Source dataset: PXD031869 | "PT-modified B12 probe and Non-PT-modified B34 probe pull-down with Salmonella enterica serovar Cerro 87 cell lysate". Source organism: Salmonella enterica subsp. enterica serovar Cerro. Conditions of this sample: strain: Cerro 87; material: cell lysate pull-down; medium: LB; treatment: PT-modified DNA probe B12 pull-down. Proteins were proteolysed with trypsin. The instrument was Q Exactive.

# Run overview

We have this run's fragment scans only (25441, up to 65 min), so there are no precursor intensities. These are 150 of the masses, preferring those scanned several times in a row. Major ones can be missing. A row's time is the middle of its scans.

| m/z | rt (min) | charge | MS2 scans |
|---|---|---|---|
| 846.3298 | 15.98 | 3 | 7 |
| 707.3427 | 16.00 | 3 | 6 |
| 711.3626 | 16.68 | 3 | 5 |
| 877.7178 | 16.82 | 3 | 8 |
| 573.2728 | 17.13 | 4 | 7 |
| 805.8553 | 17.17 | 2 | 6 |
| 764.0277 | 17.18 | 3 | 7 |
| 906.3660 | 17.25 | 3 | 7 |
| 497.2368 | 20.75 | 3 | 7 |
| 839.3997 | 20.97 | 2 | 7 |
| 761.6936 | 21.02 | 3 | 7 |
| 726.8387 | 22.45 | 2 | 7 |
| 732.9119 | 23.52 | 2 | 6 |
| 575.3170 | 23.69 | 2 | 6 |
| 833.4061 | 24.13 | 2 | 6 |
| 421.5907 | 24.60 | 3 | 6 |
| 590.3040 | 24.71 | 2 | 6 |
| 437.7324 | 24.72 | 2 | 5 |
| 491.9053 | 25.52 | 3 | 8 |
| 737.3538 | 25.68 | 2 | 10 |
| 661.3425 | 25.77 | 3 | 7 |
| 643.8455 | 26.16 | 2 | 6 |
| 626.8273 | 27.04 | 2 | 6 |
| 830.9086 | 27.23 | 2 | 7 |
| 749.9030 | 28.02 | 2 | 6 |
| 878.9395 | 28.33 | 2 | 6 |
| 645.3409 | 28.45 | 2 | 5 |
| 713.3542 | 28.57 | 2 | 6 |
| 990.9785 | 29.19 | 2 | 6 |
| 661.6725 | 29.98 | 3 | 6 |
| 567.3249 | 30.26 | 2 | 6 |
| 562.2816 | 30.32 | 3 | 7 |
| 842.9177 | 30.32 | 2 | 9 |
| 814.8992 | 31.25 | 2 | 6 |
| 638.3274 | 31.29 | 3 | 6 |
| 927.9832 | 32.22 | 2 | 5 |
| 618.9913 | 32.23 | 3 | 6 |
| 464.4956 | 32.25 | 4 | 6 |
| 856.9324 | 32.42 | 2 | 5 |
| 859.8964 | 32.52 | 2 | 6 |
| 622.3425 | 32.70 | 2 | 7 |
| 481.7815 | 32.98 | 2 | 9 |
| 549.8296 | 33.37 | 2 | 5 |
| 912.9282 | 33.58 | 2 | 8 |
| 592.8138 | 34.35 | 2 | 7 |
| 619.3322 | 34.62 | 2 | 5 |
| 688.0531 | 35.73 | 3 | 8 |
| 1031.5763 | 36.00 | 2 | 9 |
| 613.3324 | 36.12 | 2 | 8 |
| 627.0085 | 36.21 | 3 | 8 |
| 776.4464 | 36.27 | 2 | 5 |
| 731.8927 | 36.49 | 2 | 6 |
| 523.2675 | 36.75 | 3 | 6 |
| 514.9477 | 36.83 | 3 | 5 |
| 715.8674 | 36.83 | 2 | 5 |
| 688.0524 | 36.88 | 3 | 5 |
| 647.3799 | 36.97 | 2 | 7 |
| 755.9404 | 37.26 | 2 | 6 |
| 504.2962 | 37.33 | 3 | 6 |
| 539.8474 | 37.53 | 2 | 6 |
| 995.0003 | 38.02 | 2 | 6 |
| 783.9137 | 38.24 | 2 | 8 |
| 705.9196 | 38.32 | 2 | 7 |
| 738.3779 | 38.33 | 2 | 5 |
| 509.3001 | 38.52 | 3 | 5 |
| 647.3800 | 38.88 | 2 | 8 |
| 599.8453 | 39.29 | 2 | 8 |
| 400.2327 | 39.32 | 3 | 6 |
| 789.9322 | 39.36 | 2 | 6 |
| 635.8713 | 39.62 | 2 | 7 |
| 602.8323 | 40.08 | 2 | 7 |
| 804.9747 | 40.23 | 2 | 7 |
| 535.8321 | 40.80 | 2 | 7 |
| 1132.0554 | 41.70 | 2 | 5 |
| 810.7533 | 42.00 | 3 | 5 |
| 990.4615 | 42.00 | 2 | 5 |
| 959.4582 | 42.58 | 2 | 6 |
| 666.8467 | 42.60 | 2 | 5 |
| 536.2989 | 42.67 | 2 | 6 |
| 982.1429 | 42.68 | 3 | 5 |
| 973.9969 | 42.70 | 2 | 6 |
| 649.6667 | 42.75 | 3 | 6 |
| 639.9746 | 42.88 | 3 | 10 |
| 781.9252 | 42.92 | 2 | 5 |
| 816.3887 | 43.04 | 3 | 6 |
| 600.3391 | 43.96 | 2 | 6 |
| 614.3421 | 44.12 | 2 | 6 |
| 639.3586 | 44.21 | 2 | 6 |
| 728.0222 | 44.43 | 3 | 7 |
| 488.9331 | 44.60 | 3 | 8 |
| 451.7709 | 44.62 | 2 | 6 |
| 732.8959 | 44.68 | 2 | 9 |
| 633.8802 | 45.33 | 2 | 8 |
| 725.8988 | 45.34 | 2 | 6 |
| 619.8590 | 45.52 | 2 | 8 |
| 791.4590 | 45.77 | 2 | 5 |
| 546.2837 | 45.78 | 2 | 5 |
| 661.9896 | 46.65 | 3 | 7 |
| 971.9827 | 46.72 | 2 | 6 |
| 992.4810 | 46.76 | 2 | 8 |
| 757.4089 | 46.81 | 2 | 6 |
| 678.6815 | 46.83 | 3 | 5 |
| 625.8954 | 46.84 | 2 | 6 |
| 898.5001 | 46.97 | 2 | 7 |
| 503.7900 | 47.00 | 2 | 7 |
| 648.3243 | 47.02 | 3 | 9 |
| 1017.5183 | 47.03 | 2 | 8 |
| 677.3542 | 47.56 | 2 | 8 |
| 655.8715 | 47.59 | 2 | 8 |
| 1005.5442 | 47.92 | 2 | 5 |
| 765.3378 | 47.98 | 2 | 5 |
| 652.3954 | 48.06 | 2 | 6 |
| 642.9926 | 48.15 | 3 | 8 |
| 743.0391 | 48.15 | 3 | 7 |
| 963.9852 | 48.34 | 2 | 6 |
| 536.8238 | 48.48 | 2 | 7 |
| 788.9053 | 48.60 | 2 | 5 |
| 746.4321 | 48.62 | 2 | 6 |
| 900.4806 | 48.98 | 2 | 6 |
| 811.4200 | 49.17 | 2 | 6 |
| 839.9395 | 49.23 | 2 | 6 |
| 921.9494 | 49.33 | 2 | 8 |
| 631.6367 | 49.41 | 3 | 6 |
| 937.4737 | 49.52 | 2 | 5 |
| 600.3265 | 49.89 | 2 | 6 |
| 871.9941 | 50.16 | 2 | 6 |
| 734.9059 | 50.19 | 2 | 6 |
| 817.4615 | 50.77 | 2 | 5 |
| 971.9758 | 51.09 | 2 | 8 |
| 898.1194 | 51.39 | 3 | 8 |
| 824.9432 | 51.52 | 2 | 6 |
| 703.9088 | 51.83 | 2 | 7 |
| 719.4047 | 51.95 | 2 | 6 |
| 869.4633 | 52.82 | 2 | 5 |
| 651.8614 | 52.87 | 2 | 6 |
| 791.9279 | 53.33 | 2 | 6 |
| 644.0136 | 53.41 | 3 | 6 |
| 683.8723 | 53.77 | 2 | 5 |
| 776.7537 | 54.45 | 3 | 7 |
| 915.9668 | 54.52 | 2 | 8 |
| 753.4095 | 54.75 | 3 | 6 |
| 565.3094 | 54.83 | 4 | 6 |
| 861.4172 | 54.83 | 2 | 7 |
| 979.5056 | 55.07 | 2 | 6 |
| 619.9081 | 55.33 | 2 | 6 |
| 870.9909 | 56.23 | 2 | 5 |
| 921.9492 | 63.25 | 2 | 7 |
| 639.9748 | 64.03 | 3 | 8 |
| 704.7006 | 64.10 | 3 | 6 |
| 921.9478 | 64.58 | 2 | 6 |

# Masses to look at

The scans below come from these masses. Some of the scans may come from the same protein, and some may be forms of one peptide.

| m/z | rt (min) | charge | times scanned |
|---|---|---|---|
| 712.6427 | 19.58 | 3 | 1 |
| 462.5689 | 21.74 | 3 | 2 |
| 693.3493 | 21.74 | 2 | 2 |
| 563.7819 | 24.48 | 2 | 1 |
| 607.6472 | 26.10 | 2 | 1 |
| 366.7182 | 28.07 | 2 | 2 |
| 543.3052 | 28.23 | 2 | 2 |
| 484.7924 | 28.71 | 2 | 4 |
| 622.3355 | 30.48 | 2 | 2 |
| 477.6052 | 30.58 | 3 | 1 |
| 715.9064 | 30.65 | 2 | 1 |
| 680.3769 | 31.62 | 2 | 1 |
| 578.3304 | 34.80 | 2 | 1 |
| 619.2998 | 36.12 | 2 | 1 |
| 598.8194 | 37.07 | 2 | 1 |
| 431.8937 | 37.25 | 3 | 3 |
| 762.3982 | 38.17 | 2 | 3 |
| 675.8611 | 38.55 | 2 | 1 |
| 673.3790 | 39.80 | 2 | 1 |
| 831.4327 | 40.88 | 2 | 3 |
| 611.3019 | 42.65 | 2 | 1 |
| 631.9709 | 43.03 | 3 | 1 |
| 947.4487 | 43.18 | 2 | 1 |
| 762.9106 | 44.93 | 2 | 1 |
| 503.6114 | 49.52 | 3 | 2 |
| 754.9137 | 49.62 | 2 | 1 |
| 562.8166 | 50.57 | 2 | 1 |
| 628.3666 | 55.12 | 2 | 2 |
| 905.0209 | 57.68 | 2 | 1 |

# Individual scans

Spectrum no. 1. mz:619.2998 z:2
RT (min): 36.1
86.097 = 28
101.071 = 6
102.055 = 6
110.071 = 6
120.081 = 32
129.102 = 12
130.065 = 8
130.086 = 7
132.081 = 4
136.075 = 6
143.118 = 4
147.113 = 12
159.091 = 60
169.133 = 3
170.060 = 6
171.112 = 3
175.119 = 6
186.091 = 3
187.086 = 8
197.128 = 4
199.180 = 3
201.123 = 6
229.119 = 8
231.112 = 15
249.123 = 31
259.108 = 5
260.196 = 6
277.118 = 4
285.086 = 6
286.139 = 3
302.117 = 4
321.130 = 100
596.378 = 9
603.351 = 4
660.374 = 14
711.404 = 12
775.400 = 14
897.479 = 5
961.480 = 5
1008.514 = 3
Match: EFWDGPM(ox)VIK - 99%
Marked peaks:
  159.091 immonium W
  120.081 immonium F
  249.123 a2
  86.097 immonium L/I
  660.374 y6
  775.400 y7
  711.404 y7-64
  129.102 y1-18
  147.113 y1
  596.378 y6-64
  130.086 y1-17
  260.196 y2
  102.055 a1
  897.479 y8-64
  259.108 b2-18
  961.480 y8
  302.117 GPM(ox) internal
  603.351 y5
  277.118 b2

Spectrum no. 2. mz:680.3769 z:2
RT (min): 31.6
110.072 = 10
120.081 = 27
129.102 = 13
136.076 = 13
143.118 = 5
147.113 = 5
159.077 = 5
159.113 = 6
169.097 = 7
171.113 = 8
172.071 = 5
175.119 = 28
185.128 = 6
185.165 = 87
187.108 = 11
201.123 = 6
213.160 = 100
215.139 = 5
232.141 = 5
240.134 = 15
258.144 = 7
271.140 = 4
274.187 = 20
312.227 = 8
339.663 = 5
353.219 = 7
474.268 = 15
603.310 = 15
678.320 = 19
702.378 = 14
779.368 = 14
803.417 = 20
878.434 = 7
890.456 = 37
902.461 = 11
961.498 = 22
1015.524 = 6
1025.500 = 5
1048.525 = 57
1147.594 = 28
Match: no reliable match

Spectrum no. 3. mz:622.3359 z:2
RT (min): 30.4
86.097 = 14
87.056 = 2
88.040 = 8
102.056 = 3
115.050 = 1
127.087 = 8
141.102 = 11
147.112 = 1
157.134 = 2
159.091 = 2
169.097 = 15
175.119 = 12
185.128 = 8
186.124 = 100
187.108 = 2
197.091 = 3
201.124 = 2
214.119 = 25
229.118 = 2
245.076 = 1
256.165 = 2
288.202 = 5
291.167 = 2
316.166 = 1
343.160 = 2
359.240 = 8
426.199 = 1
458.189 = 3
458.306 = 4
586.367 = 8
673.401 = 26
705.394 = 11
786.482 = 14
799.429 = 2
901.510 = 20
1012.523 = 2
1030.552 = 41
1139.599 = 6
Match: NVEDLSQVALR - 99%
Marked peaks:
  186.124 a2
  1030.552 y9
  673.401 y6
  214.119 b2
  901.510 y8
  786.482 y7
  86.097 immonium L/I
  175.119 y1
  88.040 immonium D
  359.240 y3
  185.128 AL internal
  586.367 y5
  288.202 y2
  458.306 y4
  197.091 b2-17
  458.189 b4
  102.056 immonium E
  343.160 b3
  87.056 a1
  157.134 AL-28 internal
  201.124 LS internal
  229.118 VE internal
  245.076 ED internal

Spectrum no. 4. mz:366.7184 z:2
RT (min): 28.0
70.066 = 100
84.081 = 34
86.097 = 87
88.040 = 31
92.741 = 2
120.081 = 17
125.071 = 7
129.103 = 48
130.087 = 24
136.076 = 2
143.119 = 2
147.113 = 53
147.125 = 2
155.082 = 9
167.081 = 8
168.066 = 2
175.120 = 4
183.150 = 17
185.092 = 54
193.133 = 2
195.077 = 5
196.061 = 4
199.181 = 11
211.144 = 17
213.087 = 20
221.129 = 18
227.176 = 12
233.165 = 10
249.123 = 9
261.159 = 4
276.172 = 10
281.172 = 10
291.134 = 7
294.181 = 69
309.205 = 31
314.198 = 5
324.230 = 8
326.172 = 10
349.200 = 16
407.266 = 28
Match: no confident match

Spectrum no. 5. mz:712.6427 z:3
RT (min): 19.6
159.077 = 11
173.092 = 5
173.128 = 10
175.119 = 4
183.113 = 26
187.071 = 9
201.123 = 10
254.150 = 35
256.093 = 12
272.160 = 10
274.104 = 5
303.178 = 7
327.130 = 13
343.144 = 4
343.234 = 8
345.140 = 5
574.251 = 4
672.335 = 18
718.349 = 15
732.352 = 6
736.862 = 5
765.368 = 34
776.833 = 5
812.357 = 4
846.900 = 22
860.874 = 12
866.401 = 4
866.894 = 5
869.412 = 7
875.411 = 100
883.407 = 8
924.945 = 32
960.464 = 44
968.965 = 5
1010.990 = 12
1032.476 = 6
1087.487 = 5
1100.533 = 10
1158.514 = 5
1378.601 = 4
Match: no peptide assigned

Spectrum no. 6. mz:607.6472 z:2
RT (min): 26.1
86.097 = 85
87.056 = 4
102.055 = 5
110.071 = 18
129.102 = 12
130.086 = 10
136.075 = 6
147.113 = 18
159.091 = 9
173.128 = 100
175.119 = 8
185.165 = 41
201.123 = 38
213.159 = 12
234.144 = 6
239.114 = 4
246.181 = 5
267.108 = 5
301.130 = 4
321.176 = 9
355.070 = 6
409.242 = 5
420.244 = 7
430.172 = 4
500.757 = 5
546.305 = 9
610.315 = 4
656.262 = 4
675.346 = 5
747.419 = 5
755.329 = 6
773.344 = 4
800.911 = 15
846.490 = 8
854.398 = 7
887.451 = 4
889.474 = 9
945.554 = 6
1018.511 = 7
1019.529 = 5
Match: none found

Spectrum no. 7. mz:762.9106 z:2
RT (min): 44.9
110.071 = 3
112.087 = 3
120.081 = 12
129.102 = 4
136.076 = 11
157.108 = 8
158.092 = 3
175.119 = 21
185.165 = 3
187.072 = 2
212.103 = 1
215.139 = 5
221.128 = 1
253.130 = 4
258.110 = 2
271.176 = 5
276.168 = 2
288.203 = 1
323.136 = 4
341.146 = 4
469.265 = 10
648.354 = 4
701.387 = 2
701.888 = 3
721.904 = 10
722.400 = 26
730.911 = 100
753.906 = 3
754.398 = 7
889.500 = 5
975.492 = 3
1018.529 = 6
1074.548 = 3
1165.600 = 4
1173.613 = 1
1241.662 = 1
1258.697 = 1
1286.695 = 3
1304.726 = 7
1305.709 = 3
Match: RPM(ox)WFQLYVLR - 90%
Marked peaks:
  730.911 parent-64^2
  175.119 y1
  120.081 immonium F
  136.076 immonium Y
  157.108 y1-18
  754.398 parent-17^2
  271.176 y2-17
  753.906 parent-18^2
  112.087 immonium R-17
  1074.548 b8-64
  158.092 y1-17
  975.492 b7
  288.203 y2
  1173.613 b9-64

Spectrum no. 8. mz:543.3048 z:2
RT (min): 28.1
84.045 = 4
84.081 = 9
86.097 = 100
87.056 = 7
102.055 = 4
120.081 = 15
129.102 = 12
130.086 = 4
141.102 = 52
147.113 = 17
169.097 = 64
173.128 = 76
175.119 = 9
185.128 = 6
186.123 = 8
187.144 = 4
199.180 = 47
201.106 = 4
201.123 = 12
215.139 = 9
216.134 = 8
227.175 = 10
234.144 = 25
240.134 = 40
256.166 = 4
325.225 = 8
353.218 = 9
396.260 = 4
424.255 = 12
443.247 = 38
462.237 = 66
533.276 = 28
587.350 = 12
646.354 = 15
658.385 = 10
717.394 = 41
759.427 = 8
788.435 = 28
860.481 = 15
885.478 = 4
Match: SLPAALAPMSK - 99%
Marked peaks:
  86.097 immonium L/I
  173.128 a2
  462.237 y4
  169.097 PA internal
  141.102 PA-28 internal
  717.394 y7
  240.134 PAA internal
  443.247 y9^2
  533.276 y5
  788.435 y8
  234.144 y2
  147.113 y1
  646.354 y6
  424.255 PAALA internal
  201.123 b2
  129.102 y1-18
  84.081 immonium K-17
  353.218 LPAA internal
  216.134 y2-18
  185.128 AL internal
  256.166 AAL internal
  130.086 y1-17
  885.478 y9

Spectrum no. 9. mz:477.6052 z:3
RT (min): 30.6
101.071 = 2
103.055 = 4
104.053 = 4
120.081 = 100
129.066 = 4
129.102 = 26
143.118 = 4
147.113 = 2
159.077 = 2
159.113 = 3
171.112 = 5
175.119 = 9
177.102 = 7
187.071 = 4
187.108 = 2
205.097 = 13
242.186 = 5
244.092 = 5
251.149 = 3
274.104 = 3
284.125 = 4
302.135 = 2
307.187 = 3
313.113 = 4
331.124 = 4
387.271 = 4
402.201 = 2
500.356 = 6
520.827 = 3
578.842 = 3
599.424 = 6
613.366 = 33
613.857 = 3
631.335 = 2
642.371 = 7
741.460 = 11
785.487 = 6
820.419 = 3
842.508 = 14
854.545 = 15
Match: FGADSVLKPEIVR - 99%
Marked peaks:
  120.081 immonium F
  613.366 y5
  854.545 y7
  205.097 b2
  741.460 y6
  175.119 y1
  177.102 a2
  642.371 y12^2
  244.092 GAD internal
  242.186 LK internal
  129.066 GA internal
  284.125 DSV-18 internal
  331.124 GADS internal
  387.271 y3
  187.071 AD internal
  274.104 ADS internal
  307.187 y5^2
  159.113 SV-28 internal
  613.857 y11^2
  520.827 y9^2
  101.071 GA-28 internal
  187.108 SV internal
  159.077 AD-28 internal
  302.135 DSV internal

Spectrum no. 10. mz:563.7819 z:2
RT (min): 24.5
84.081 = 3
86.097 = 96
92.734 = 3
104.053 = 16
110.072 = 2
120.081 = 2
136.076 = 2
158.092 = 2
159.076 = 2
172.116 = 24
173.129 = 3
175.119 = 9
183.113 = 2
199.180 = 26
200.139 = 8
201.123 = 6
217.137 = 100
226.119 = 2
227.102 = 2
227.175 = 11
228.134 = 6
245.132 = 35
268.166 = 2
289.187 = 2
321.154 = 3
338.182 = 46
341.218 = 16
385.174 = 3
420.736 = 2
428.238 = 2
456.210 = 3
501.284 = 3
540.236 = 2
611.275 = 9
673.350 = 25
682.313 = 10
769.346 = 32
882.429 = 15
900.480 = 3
Match: MIISAASDYR - 99%
Marked peaks:
  217.137 a2
  86.097 immonium L/I
  338.182 y2
  245.132 b2
  769.346 y7
  104.053 immonium M
  882.429 y8
  682.313 y6
  611.275 y5
  175.119 y1
  201.123 IS internal
  173.129 IS-28 internal
  321.154 y2-17
  385.174 y7^2
  183.113 IS-18 internal
  136.076 immonium Y
  159.076 SA internal
  158.092 y1-17
  540.236 y4
Further peaks fit a co-eluting peptide: IINIPSAEAAK/2 at m/z 563.83, with b2 227.175, y3 289.187, b3 341.218, y7 673.350, y9 900.480

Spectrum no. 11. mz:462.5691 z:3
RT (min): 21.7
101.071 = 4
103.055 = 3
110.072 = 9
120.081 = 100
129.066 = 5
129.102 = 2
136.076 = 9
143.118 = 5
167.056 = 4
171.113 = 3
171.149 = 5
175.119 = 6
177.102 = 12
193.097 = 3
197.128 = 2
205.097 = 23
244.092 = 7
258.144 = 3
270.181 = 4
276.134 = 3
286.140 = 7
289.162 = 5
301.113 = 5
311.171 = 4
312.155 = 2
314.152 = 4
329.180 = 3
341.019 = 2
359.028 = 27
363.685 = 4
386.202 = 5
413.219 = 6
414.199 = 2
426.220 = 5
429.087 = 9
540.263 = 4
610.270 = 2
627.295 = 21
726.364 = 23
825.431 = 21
Match: FGADGIVVSNHGGR - 99%
Marked peaks:
  120.081 immonium F
  205.097 b2
  726.364 y7
  627.295 y6
  825.431 y8
  177.102 a2
  110.072 immonium H
  244.092 GAD internal
  286.140 DGI internal
  413.219 y8^2
  175.119 y1
  143.118 GI-28 internal
  129.066 GA internal
  301.113 GADG internal
  289.162 y3
  426.220 y4
  540.263 y5
  101.071 GA-28 internal
  270.181 GIV internal
  363.685 y7^2
  314.152 y6^2
  171.113 GI internal
  276.134 b3
  610.270 y6-17

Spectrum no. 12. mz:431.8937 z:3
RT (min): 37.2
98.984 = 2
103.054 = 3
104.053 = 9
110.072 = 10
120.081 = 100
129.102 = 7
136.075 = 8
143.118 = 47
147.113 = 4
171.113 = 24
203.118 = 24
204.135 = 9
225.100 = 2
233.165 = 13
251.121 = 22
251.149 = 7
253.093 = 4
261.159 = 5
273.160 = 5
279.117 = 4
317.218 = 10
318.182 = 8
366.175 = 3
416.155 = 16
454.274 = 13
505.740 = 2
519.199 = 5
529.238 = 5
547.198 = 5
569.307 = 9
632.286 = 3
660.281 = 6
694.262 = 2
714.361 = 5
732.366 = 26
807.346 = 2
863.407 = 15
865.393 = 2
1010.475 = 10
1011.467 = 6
Match: IGLFMYDHLGK - 99%
Marked peaks:
  120.081 immonium F
  143.118 a2
  732.366 y6
  171.113 b2
  251.121 FM-28 internal
  416.155 YDH internal
  863.407 y7
  454.274 y4
  233.165 LF-28 internal
  110.072 immonium H
  317.218 y3
  1010.475 y8
  104.053 immonium M
  204.135 y2
  569.307 y5
  318.182 GLF internal
  136.075 immonium Y
  251.149 HL internal
  129.102 y1-18
  547.198 MYDH internal
  261.159 LF internal
  714.361 y6-18
  529.238 YDHL internal
  253.093 DH internal
  279.117 FM internal
  147.113 y1
  366.175 DHL internal
  505.740 y8^2
  225.100 DH-28 internal

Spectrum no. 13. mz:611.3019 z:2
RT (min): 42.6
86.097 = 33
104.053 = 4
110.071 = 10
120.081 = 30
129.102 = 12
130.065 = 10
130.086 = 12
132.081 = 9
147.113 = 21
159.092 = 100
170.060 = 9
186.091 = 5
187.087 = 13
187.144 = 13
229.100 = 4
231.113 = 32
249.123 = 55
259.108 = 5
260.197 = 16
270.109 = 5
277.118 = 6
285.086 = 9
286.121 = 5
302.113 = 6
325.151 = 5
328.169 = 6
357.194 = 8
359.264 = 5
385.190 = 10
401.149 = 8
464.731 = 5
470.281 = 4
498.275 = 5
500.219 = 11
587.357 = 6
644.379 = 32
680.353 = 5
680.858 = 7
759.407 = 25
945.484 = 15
Compared with scan 1, the neutral mass is about 16.00 Da lighter. Shared peaks include that scan's b2, y1 and y2. Shifted by that mass: that scan's y5 to 587.357, y6 to 644.379, y7 to 759.407, y8 to 945.484.
Match: EFWDGPMVIK - 99%
Marked peaks:
  159.092 immonium W
  249.123 a2
  86.097 immonium L/I
  644.379 y6
  120.081 immonium F
  759.407 y7
  147.113 y1
  260.197 y2
  945.484 y8
  130.086 y1-17
  129.102 y1-18
  385.190 GPMV internal
  401.149 DGPM internal
  277.118 b2
  328.169 PMV internal
  302.113 WD internal
  587.357 y5
  270.109 DGP internal
  464.731 y8-17^2
  359.264 y3
  259.108 b2-18
  286.121 GPM internal
  229.100 PM internal
  104.053 immonium M

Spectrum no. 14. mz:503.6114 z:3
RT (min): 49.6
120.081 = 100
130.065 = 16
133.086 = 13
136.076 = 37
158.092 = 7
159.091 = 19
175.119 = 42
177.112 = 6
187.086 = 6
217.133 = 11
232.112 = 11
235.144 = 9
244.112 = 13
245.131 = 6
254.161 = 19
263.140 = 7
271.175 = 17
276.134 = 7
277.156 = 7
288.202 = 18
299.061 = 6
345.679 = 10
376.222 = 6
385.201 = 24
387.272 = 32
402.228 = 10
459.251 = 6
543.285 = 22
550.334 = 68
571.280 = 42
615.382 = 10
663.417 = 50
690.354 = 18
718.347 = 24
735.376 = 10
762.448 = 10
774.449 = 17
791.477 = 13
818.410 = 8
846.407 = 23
Match: RPMWFQLYVLR - 99%
Marked peaks:
  120.081 immonium F
  550.334 y4
  663.417 y5
  571.280 b4
  175.119 y1
  136.076 immonium Y
  387.272 y3
  385.201 b3
  718.347 b5
  846.407 b6
  543.285 a4
  159.091 immonium W
  254.161 b2
  288.202 y2
  690.354 a5
  774.449 y6-17
  271.175 y2-17
  791.477 y6
  235.144 YV-28 internal
  818.410 a6
  277.156 LY internal
  276.134 FQ internal
  158.092 y1-17
  263.140 YV internal
  376.222 LYV internal

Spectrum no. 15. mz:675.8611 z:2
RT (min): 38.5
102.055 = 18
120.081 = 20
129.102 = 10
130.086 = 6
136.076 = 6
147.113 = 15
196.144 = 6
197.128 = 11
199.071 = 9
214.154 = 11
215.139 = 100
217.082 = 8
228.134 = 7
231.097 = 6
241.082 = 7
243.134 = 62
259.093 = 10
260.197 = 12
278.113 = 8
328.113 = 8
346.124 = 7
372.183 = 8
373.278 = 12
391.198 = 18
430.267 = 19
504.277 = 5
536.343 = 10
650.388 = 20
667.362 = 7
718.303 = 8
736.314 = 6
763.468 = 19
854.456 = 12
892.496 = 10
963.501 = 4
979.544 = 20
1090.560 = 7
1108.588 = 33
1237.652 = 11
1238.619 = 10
Match: IEESEINYLLK - 99%
Marked peaks:
  215.139 a2
  243.134 b2
  1108.588 y9
  979.544 y8
  650.388 y5
  763.468 y6
  102.055 immonium E
  391.198 INY internal
  147.113 y1
  373.278 y3
  260.197 y2
  129.102 y1-18
  536.343 y4
  259.093 EE internal
  199.071 ES-18 internal
  217.082 ES internal
  328.113 EES-18 internal
  278.113 NY internal
  241.082 EE-18 internal
  228.134 IN internal
  346.124 EES internal
  130.086 y1-17
  136.076 immonium Y
  231.097 EE-28 internal

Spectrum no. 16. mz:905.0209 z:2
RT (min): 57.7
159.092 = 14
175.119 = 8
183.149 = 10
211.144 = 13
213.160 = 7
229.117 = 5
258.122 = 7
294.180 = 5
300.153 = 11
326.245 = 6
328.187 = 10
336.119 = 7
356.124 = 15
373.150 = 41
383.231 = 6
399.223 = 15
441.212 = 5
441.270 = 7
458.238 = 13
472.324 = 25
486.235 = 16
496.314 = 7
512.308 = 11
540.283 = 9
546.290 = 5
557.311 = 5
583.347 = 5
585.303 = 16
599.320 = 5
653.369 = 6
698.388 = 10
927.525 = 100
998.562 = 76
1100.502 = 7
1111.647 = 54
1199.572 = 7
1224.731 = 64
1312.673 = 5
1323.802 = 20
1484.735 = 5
Match: WADLVLIAPATADLIAR - 95% or WADLVILAPATADLIAR - 5%
These differ only by I and L, which have the same mass.
Marked peaks (top candidate):
  927.525 y9
  998.562 y10
  1224.731 y12
  1111.647 y11
  373.150 b3
  472.324 y4
  1323.802 y13
  486.235 b4
  585.303 b5
  399.223 ADLV internal
  159.092 immonium W
  458.238 a4
  300.153 ADL internal
  698.388 b6
  328.187 DLV internal
  175.119 y1
  441.270 DLVL internal
  258.122 b2
  213.160 LV internal
  326.245 LVL internal
  557.311 a5
  229.117 DL internal

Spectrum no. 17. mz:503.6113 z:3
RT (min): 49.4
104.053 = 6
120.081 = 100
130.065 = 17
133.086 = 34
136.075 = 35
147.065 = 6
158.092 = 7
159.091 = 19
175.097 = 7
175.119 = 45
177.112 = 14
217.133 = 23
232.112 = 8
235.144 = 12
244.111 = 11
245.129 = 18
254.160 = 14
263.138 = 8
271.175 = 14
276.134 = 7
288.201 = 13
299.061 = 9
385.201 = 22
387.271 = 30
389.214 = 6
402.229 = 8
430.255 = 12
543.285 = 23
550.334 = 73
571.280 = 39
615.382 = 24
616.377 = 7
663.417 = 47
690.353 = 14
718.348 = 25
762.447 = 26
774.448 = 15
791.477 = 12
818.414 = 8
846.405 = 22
Same precursor as scan 14 and at about the same time. Recurring here: scan 14's b5, b6, y1, y2, y3, y4, y5 and y6.
Match: RPMWFQLYVLR - 99%
Marked peaks:
  120.081 immonium F
  550.334 y4
  663.417 y5
  175.119 y1
  571.280 b4
  136.075 immonium Y
  387.271 y3
  718.348 b5
  543.285 a4
  385.201 b3
  846.405 b6
  159.091 immonium W
  774.448 y6-17
  254.160 b2
  690.353 a5
  271.175 y2-17
  288.201 y2
  791.477 y6
  235.144 YV-28 internal
  818.414 a6
  263.138 YV internal
  158.092 y1-17
  276.134 FQ internal
  104.053 immonium M

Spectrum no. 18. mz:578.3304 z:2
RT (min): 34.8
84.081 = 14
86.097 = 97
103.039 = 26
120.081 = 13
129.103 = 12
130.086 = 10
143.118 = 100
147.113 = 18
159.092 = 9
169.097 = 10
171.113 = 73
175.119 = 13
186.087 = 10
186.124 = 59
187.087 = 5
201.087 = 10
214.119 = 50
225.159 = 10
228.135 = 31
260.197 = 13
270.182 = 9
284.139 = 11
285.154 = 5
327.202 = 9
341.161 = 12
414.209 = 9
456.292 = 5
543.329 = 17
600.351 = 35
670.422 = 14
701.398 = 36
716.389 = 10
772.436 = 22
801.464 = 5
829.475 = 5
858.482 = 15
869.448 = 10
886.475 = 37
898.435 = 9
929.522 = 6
Match: GLVNATGPWIK - 99%
Marked peaks:
  143.118 a2
  86.097 immonium L/I
  171.113 b2
  186.124 VN-28 internal
  214.119 VN internal
  886.475 y8
  701.398 y6
  600.351 y5
  772.436 y7
  147.113 y1
  543.329 y4
  84.081 immonium K-17
  260.197 y2
  129.103 y1-18
  341.161 GPW internal
  284.139 PW internal
  869.448 y8-17
  130.086 y1-17
  186.087 NA internal
  327.202 LVN internal
  270.182 b3
  159.092 immonium W
  285.154 VNA internal

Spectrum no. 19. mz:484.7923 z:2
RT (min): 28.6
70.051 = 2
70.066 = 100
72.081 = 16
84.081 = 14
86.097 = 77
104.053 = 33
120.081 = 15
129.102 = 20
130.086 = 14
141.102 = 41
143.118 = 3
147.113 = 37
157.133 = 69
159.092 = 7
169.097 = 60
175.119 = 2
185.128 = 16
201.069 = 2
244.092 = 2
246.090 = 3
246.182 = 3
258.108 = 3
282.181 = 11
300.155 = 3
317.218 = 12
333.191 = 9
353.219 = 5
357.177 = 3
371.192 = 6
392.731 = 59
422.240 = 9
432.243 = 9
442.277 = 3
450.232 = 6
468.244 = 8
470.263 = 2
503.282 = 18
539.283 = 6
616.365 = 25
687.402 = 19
Match: ALPAIADAVK - 99%
Marked peaks:
  70.066 immonium P
  86.097 immonium L/I
  157.133 a2
  169.097 PA internal
  392.731 y8^2
  141.102 PA-28 internal
  147.113 y1
  616.365 y6
  129.102 y1-18
  687.402 y7
  503.282 y5
  72.081 immonium V
  185.128 b2
  130.086 y1-17
  84.081 immonium K-17
  317.218 y3
  282.181 b3
  432.243 y4
  468.244 PAIAD internal
  371.192 AIAD internal
  539.283 PAIADA internal
  353.219 b4
  300.155 IAD internal
  246.182 y2
  357.177 ADAV internal
  258.108 ADA internal

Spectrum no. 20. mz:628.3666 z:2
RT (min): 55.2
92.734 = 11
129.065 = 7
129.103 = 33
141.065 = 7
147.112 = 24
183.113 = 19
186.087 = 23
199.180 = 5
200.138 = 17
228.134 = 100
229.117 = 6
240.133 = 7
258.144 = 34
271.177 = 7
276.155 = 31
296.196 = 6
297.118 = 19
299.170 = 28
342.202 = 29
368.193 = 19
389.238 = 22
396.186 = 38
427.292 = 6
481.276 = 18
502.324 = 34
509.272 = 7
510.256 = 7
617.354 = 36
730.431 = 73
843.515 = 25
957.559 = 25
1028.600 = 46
Match: AGVANLLDLIEK - 99%
Marked peaks:
  228.134 b3
  730.431 y6
  1028.600 y9
  396.186 b5-17
  617.354 y5
  258.144 y2-18
  502.324 y4
  129.103 y1-18
  276.155 y2
  342.202 LLD internal
  299.170 b4
  843.515 y7
  957.559 y8
  147.112 y1
  186.087 AN internal
  389.238 y3
  200.138 a3
  271.177 a4
  509.272 b6-17
  129.065 b2
  229.117 LD internal

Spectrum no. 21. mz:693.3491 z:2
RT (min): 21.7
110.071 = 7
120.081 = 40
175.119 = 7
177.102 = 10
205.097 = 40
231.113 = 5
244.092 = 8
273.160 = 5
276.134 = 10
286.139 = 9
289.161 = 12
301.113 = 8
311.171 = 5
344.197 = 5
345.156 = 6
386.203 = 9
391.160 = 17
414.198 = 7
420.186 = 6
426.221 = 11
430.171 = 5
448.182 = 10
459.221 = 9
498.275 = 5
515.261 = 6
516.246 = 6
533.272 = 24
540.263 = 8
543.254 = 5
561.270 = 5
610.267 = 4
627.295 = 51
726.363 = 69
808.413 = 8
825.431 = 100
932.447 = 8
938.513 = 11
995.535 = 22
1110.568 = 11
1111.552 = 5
The same neutral mass as scan 11, in a different charge state and at about the same time. The peaks in common include that scan's b3, y1, y3, y4, y5, y6, y7 and y8.
Match: FGADGIVVSNHGGR - 99%
Marked peaks:
  825.431 y8
  726.363 y7
  627.295 y6
  205.097 b2
  120.081 immonium F
  533.272 a6
  995.535 y10
  391.160 b4
  289.161 y3
  426.221 y4
  938.513 y9
  1110.568 y11
  448.182 b5
  276.134 b3
  177.102 a2
  286.139 DGI internal
  301.113 GADG internal
  244.092 GAD internal
  540.263 y5
  110.071 immonium H
  175.119 y1
  420.186 a5
  561.270 b6
  498.275 y10^2
  430.171 b5-18
  543.254 b6-18
  610.267 y6-17

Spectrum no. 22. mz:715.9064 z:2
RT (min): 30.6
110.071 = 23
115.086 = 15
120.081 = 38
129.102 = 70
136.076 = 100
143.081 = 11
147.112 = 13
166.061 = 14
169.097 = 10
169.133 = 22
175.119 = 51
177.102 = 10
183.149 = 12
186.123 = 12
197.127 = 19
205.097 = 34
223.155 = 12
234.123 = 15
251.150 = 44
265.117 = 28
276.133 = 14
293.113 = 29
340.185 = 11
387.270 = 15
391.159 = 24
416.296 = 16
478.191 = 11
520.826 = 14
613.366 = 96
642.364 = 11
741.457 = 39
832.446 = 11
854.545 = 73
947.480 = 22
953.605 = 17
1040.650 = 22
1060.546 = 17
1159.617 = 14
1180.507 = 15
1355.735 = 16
The same neutral mass as scan 9, in a different charge state and at about the same time. Recurring here: scan 9's b2, y1, y3, y5, y6, y7, y9^2 and y12^2.
Match: FGADSVLKPEIVR - 99%
Marked peaks:
  613.366 y5
  854.545 y7
  175.119 y1
  741.457 y6
  120.081 immonium F
  205.097 b2
  391.159 b4
  1040.650 y9
  953.605 y8
  387.270 y3
  276.133 b3
  520.826 y9^2
  478.191 b5
  340.185 PEI internal
  642.364 y12^2
  177.102 a2

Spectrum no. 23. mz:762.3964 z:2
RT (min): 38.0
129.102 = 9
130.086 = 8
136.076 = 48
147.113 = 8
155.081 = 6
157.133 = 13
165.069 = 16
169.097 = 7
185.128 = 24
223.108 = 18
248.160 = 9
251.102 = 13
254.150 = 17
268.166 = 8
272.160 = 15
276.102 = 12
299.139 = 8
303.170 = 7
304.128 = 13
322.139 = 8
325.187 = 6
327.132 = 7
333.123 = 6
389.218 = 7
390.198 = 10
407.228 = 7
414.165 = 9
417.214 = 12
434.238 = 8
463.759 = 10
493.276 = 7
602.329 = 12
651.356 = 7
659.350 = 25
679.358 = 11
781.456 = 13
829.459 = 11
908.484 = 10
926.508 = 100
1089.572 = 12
Match: LASYYPGIGPAWTK - 99%
Marked peaks:
  926.508 y9
  136.076 immonium Y
  659.350 y6
  185.128 b2
  223.108 SY-28 internal
  254.150 b3-18
  272.160 b3
  251.102 SY internal
  157.133 a2
  304.128 ASY-18 internal
  602.329 y5
  1089.572 y10
  417.214 b4-18
  829.459 y8
  463.759 y9^2
  414.165 SYY internal
  248.160 y2
  129.102 y1-18
  147.113 y1
  268.166 PGI internal
  130.086 y1-17
  434.238 y3
  322.139 ASY internal
  299.139 YY-28 internal
  169.097 PA internal
  493.276 PGIGPA internal
  327.132 YY internal
  155.081 PG internal
  325.187 PGIG internal

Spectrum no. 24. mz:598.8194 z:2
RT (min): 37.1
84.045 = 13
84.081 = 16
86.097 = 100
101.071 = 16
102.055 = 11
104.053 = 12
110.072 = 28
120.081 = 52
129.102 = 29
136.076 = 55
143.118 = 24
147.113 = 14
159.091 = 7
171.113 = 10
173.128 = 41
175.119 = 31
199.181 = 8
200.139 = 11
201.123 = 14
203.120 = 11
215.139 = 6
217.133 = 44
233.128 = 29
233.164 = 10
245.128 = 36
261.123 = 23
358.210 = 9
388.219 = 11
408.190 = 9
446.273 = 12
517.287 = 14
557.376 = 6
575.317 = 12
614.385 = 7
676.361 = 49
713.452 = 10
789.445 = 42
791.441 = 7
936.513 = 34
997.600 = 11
Match: YPFLTESLAR - 99%
Marked peaks:
  86.097 immonium L/I
  136.076 immonium Y
  120.081 immonium F
  676.361 y6
  217.133 PF-28 internal
  789.445 y7
  173.128 SL-28 internal
  245.128 PF internal
  936.513 y8
  175.119 y1
  233.128 a2
  261.123 b2
  201.123 SL internal
  517.287 y9^2
  84.045 immonium E-18
  446.273 y4
  575.317 y5
  102.055 immonium E
  408.190 b3
  358.210 PFL internal
  215.139 LT internal

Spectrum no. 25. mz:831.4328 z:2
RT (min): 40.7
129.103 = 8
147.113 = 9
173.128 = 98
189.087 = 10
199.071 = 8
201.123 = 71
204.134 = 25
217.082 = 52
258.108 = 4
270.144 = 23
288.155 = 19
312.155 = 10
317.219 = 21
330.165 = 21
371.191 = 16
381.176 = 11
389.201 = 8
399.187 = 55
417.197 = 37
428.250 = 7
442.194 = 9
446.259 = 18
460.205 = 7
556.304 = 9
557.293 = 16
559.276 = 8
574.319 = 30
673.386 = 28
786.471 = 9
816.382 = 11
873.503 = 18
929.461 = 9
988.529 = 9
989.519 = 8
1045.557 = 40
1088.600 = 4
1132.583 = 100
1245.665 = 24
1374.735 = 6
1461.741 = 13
Match: SISEISGDSLVQELGK - 99%
Marked peaks:
  1132.583 y11
  173.128 a2
  201.123 b2
  399.187 b4-18
  217.082 SE internal
  1045.557 y10
  417.197 b4
  574.319 y5
  673.386 y6
  204.134 y2
  1245.665 y12
  270.144 b3-18
  317.219 y3
  330.165 ISE internal
  288.155 b3
  446.259 y4
  873.503 y8
  557.293 y5-17
  371.191 QEL internal
  1461.741 y14
  312.155 ISE-18 internal
  189.087 SE-28 internal
  556.304 y5-18
  786.471 y7
  147.113 y1
  988.529 y9
  199.071 SE-18 internal
  389.201 a4
  129.103 y1-18
  428.250 y4-18
  258.108 QE internal

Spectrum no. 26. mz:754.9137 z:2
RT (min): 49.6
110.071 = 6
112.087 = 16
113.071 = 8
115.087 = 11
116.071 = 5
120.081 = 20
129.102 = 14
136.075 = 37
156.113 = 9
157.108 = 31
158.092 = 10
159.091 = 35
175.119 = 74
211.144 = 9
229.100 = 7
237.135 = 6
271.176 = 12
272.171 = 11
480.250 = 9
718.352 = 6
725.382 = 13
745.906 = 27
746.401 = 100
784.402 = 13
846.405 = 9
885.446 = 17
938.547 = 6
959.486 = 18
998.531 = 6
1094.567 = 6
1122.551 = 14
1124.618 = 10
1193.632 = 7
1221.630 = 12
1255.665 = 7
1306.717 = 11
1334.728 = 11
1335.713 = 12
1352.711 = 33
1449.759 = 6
The same neutral mass as scan 14, at another charge and at about the same time. Shared peaks include that scan's b5, b6 and y1.
Match: RPMWFQLYVLR - 99%
Marked peaks:
  746.401 parent-17^2
  175.119 y1
  136.075 immonium Y
  159.091 immonium W
  1352.711 y10
  157.108 y1-18
  745.906 parent-18^2
  120.081 immonium F
  959.486 b7
  112.087 immonium R-17
  1122.551 b8
  1335.713 y10-17
  271.176 y2-17
  1221.630 b9
  1306.717 a10
  1334.728 b10
  1124.618 y8
  158.092 y1-17
  846.405 b6
  480.250 b7^2
  1255.665 y9
  229.100 PM internal
  1193.632 a9
  237.135 b2-17
  718.352 b5
  1094.567 a8
  938.547 y7

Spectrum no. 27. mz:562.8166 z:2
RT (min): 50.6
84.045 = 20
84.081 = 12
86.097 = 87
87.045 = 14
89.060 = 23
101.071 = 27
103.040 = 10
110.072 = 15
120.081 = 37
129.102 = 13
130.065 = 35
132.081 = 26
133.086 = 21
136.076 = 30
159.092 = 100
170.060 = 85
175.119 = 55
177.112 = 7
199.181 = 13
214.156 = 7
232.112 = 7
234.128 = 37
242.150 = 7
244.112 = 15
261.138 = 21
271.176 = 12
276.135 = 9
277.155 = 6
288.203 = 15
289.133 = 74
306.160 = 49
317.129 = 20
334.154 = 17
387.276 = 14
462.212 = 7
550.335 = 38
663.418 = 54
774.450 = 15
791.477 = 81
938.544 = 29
Against scan 17, this peptide measures about 384.19 Da lighter. Recurring here: scan 17's y1, y2, y4, y5 and y6. Moved by the same mass: scan 17's b5 to 334.154 (b2 here), b6 to 462.212 (b3 here).
Match: WFQLYVLR - 99%
Marked peaks:
  159.092 immonium W
  86.097 immonium L/I
  791.477 y6
  175.119 y1
  663.418 y5
  306.160 a2
  550.335 y4
  120.081 immonium F
  136.076 immonium Y
  938.544 y7
  101.071 immonium Q
  84.045 immonium Q-17
  334.154 b2
  774.450 y6-17
  288.203 y2
  271.176 y2-17
  276.135 FQ internal
  242.150 QL internal
  214.156 QL-28 internal
  462.212 b3
  277.155 LY internal

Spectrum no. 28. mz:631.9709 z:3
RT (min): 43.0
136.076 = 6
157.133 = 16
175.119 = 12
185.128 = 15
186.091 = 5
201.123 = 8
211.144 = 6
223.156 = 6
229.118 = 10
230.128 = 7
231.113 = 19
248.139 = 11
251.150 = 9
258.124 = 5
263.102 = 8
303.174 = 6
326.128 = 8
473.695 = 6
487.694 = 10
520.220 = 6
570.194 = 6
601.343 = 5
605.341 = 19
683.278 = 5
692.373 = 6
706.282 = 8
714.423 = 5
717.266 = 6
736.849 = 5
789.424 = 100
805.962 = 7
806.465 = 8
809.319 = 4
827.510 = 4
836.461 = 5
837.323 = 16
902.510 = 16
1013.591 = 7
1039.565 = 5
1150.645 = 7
Match: QFFDEGMHLPSPYGIR - 90%
Marked peaks:
  789.424 y7
  605.341 y5
  902.510 y8
  837.323 b7-18
  175.119 y1
  248.139 a2
  487.694 b8-18^2
  251.150 HL internal
  706.282 b6-18
  326.128 GMH internal
  263.102 FD internal
  303.174 y5^2
  692.373 y6
  223.156 HL-28 internal
  520.220 b4-18
  136.076 immonium Y
  211.144 LP internal
  1039.565 y9
  258.124 b2-18
Further peaks fit a co-eluting peptide: AIVPLIHHWLIIQGQR/3 at m/z 632.04, with b2 185.128, y5 601.343, y6 714.423, y7 827.510, y8 1013.591, y9 1150.645

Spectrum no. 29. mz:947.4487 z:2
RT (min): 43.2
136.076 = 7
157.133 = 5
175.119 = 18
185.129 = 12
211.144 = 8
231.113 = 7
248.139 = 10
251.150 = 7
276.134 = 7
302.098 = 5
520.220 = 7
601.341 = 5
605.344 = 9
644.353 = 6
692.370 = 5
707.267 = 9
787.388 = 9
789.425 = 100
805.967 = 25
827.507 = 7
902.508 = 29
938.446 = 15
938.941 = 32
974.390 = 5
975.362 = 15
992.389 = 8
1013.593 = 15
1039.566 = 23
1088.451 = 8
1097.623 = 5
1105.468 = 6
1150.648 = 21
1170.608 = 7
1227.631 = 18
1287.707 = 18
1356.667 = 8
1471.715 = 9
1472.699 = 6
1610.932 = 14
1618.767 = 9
The same neutral mass as scan 28, at another charge and at about the same time. Recurring here: that scan's y1, y5, y6, y7, y8 and y9.
Match: QFFDEGMHLPSPYGIR - 99%
Marked peaks:
  789.425 y7
  938.941 parent-17^2
  902.508 y8
  1039.566 y9
  175.119 y1
  1227.631 y11
  975.362 b8-17
  938.446 parent-18^2
  248.139 a2
  605.344 y5
  1618.767 y14
  707.267 b6-17
  1471.715 y13
  992.389 b8
  1088.451 b9-17
  211.144 LP internal
  1356.667 y12
  1170.608 y10
  136.076 immonium Y
  520.220 b4-18
  251.150 HL internal
  276.134 b2
  1105.468 b9
  692.370 y6
  302.098 DEG internal
  974.390 b8-18

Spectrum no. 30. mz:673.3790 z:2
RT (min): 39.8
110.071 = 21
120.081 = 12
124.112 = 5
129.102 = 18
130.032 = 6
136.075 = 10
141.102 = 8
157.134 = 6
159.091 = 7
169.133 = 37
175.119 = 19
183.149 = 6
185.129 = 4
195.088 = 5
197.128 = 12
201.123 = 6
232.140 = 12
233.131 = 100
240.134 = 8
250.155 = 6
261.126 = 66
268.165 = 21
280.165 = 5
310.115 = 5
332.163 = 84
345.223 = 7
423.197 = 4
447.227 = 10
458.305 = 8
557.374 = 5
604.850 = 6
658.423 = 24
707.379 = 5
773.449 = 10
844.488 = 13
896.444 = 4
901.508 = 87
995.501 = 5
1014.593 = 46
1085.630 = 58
Match: M(ox)IALGADTVLLGR - 99%
Marked peaks:
  233.131 a2
  901.508 y9
  332.163 b3
  261.126 b2
  1085.630 y11
  1014.593 y10
  658.423 y6
  268.165 b3-64
  175.119 y1
  844.488 y8
  232.140 y2
  197.128 b2-64
  773.449 y7
  458.305 y4
  345.223 y3
  201.123 TV internal
  157.134 IA-28 internal
  557.374 y5
  185.129 IA internal

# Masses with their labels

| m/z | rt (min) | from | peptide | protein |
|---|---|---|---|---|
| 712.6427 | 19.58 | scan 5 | unlabelled | - |
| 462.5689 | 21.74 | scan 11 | FGADGIVVSNHGGR | lldD |
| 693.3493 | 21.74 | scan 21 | FGADGIVVSNHGGR | lldD |
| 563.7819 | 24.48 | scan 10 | MIISAASDYR | lldD |
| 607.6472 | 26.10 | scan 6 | unlabelled | - |
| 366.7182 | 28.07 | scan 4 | unlabelled | - |
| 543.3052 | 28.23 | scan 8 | SLPAALAPMSK | lldD |
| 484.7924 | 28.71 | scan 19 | ALPAIADAVK | lldD |
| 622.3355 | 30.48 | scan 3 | NVEDLSQVALR | lldD |
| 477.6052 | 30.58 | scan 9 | FGADSVLKPEIVR | Glycerol-3-phosphate dehydrogenase (A0A2T9Q9N2) |
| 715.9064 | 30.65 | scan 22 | FGADSVLKPEIVR | Glycerol-3-phosphate dehydrogenase (A0A2T9Q9N2) |
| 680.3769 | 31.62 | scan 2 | unlabelled | - |
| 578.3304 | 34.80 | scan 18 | GLVNATGPWIK | Glycerol-3-phosphate dehydrogenase (A0A2T9Q9N2) |
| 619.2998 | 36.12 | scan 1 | EFWDGPM(ox)VIK | lldD |
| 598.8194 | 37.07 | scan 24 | YPFLTESLAR | Glycerol-3-phosphate dehydrogenase (A0A2T9Q9N2) |
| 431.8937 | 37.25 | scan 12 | IGLFMYDHLGK | Glycerol-3-phosphate dehydrogenase (A0A2T9Q9N2) |
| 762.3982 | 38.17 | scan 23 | LASYYPGIGPAWTK | Glycerol-3-phosphate dehydrogenase (A0A2T9Q9N2) |
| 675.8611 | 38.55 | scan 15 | IEESEINYLLK | Glycerol-3-phosphate dehydrogenase (A0A2T9Q9N2) |
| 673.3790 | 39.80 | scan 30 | M(ox)IALGADTVLLGR | lldD |
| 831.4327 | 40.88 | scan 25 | SISEISGDSLVQELGK | lldD |
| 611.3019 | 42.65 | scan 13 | EFWDGPMVIK | lldD |
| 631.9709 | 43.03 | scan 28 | QFFDEGMHLPSPYGIR | Glycerol-3-phosphate dehydrogenase (A0A2T9Q9N2) |
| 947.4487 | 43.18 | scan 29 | QFFDEGMHLPSPYGIR | Glycerol-3-phosphate dehydrogenase (A0A2T9Q9N2) |
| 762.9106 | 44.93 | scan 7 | RPM(ox)WFQLYVLR | lldD |
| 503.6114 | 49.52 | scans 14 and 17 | RPMWFQLYVLR | lldD |
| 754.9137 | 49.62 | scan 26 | RPMWFQLYVLR | lldD |
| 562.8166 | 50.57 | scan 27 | WFQLYVLR | lldD |
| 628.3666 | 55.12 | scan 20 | AGVANLLDLIEK | lldD |
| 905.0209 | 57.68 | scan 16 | WADLVLIAPATADLIAR | - |

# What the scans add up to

- Scans 1, 3, 7, 8, 10, 11, 13, 14, 17, 19, 20, 21, 25, 26, 27 and 30: 11 peptides of L-lactate dehydrogenase (lldD, Q8ZL61). These scans cover residues 1-10, 38-48, 122-132, 242-251, 265-278, 289-298, 318-330, 342-353 and 366-392 of its 396 residues.
- Scans 9, 12, 15, 18, 22, 23, 24, 28 and 29: 7 peptides of Glycerol-3-phosphate dehydrogenase (A6E75_03310, A0A2T9Q9N2). These scans cover residues 103-113, 125-137, 201-227, 284-294, 369-382 and 406-415 of its 502 residues.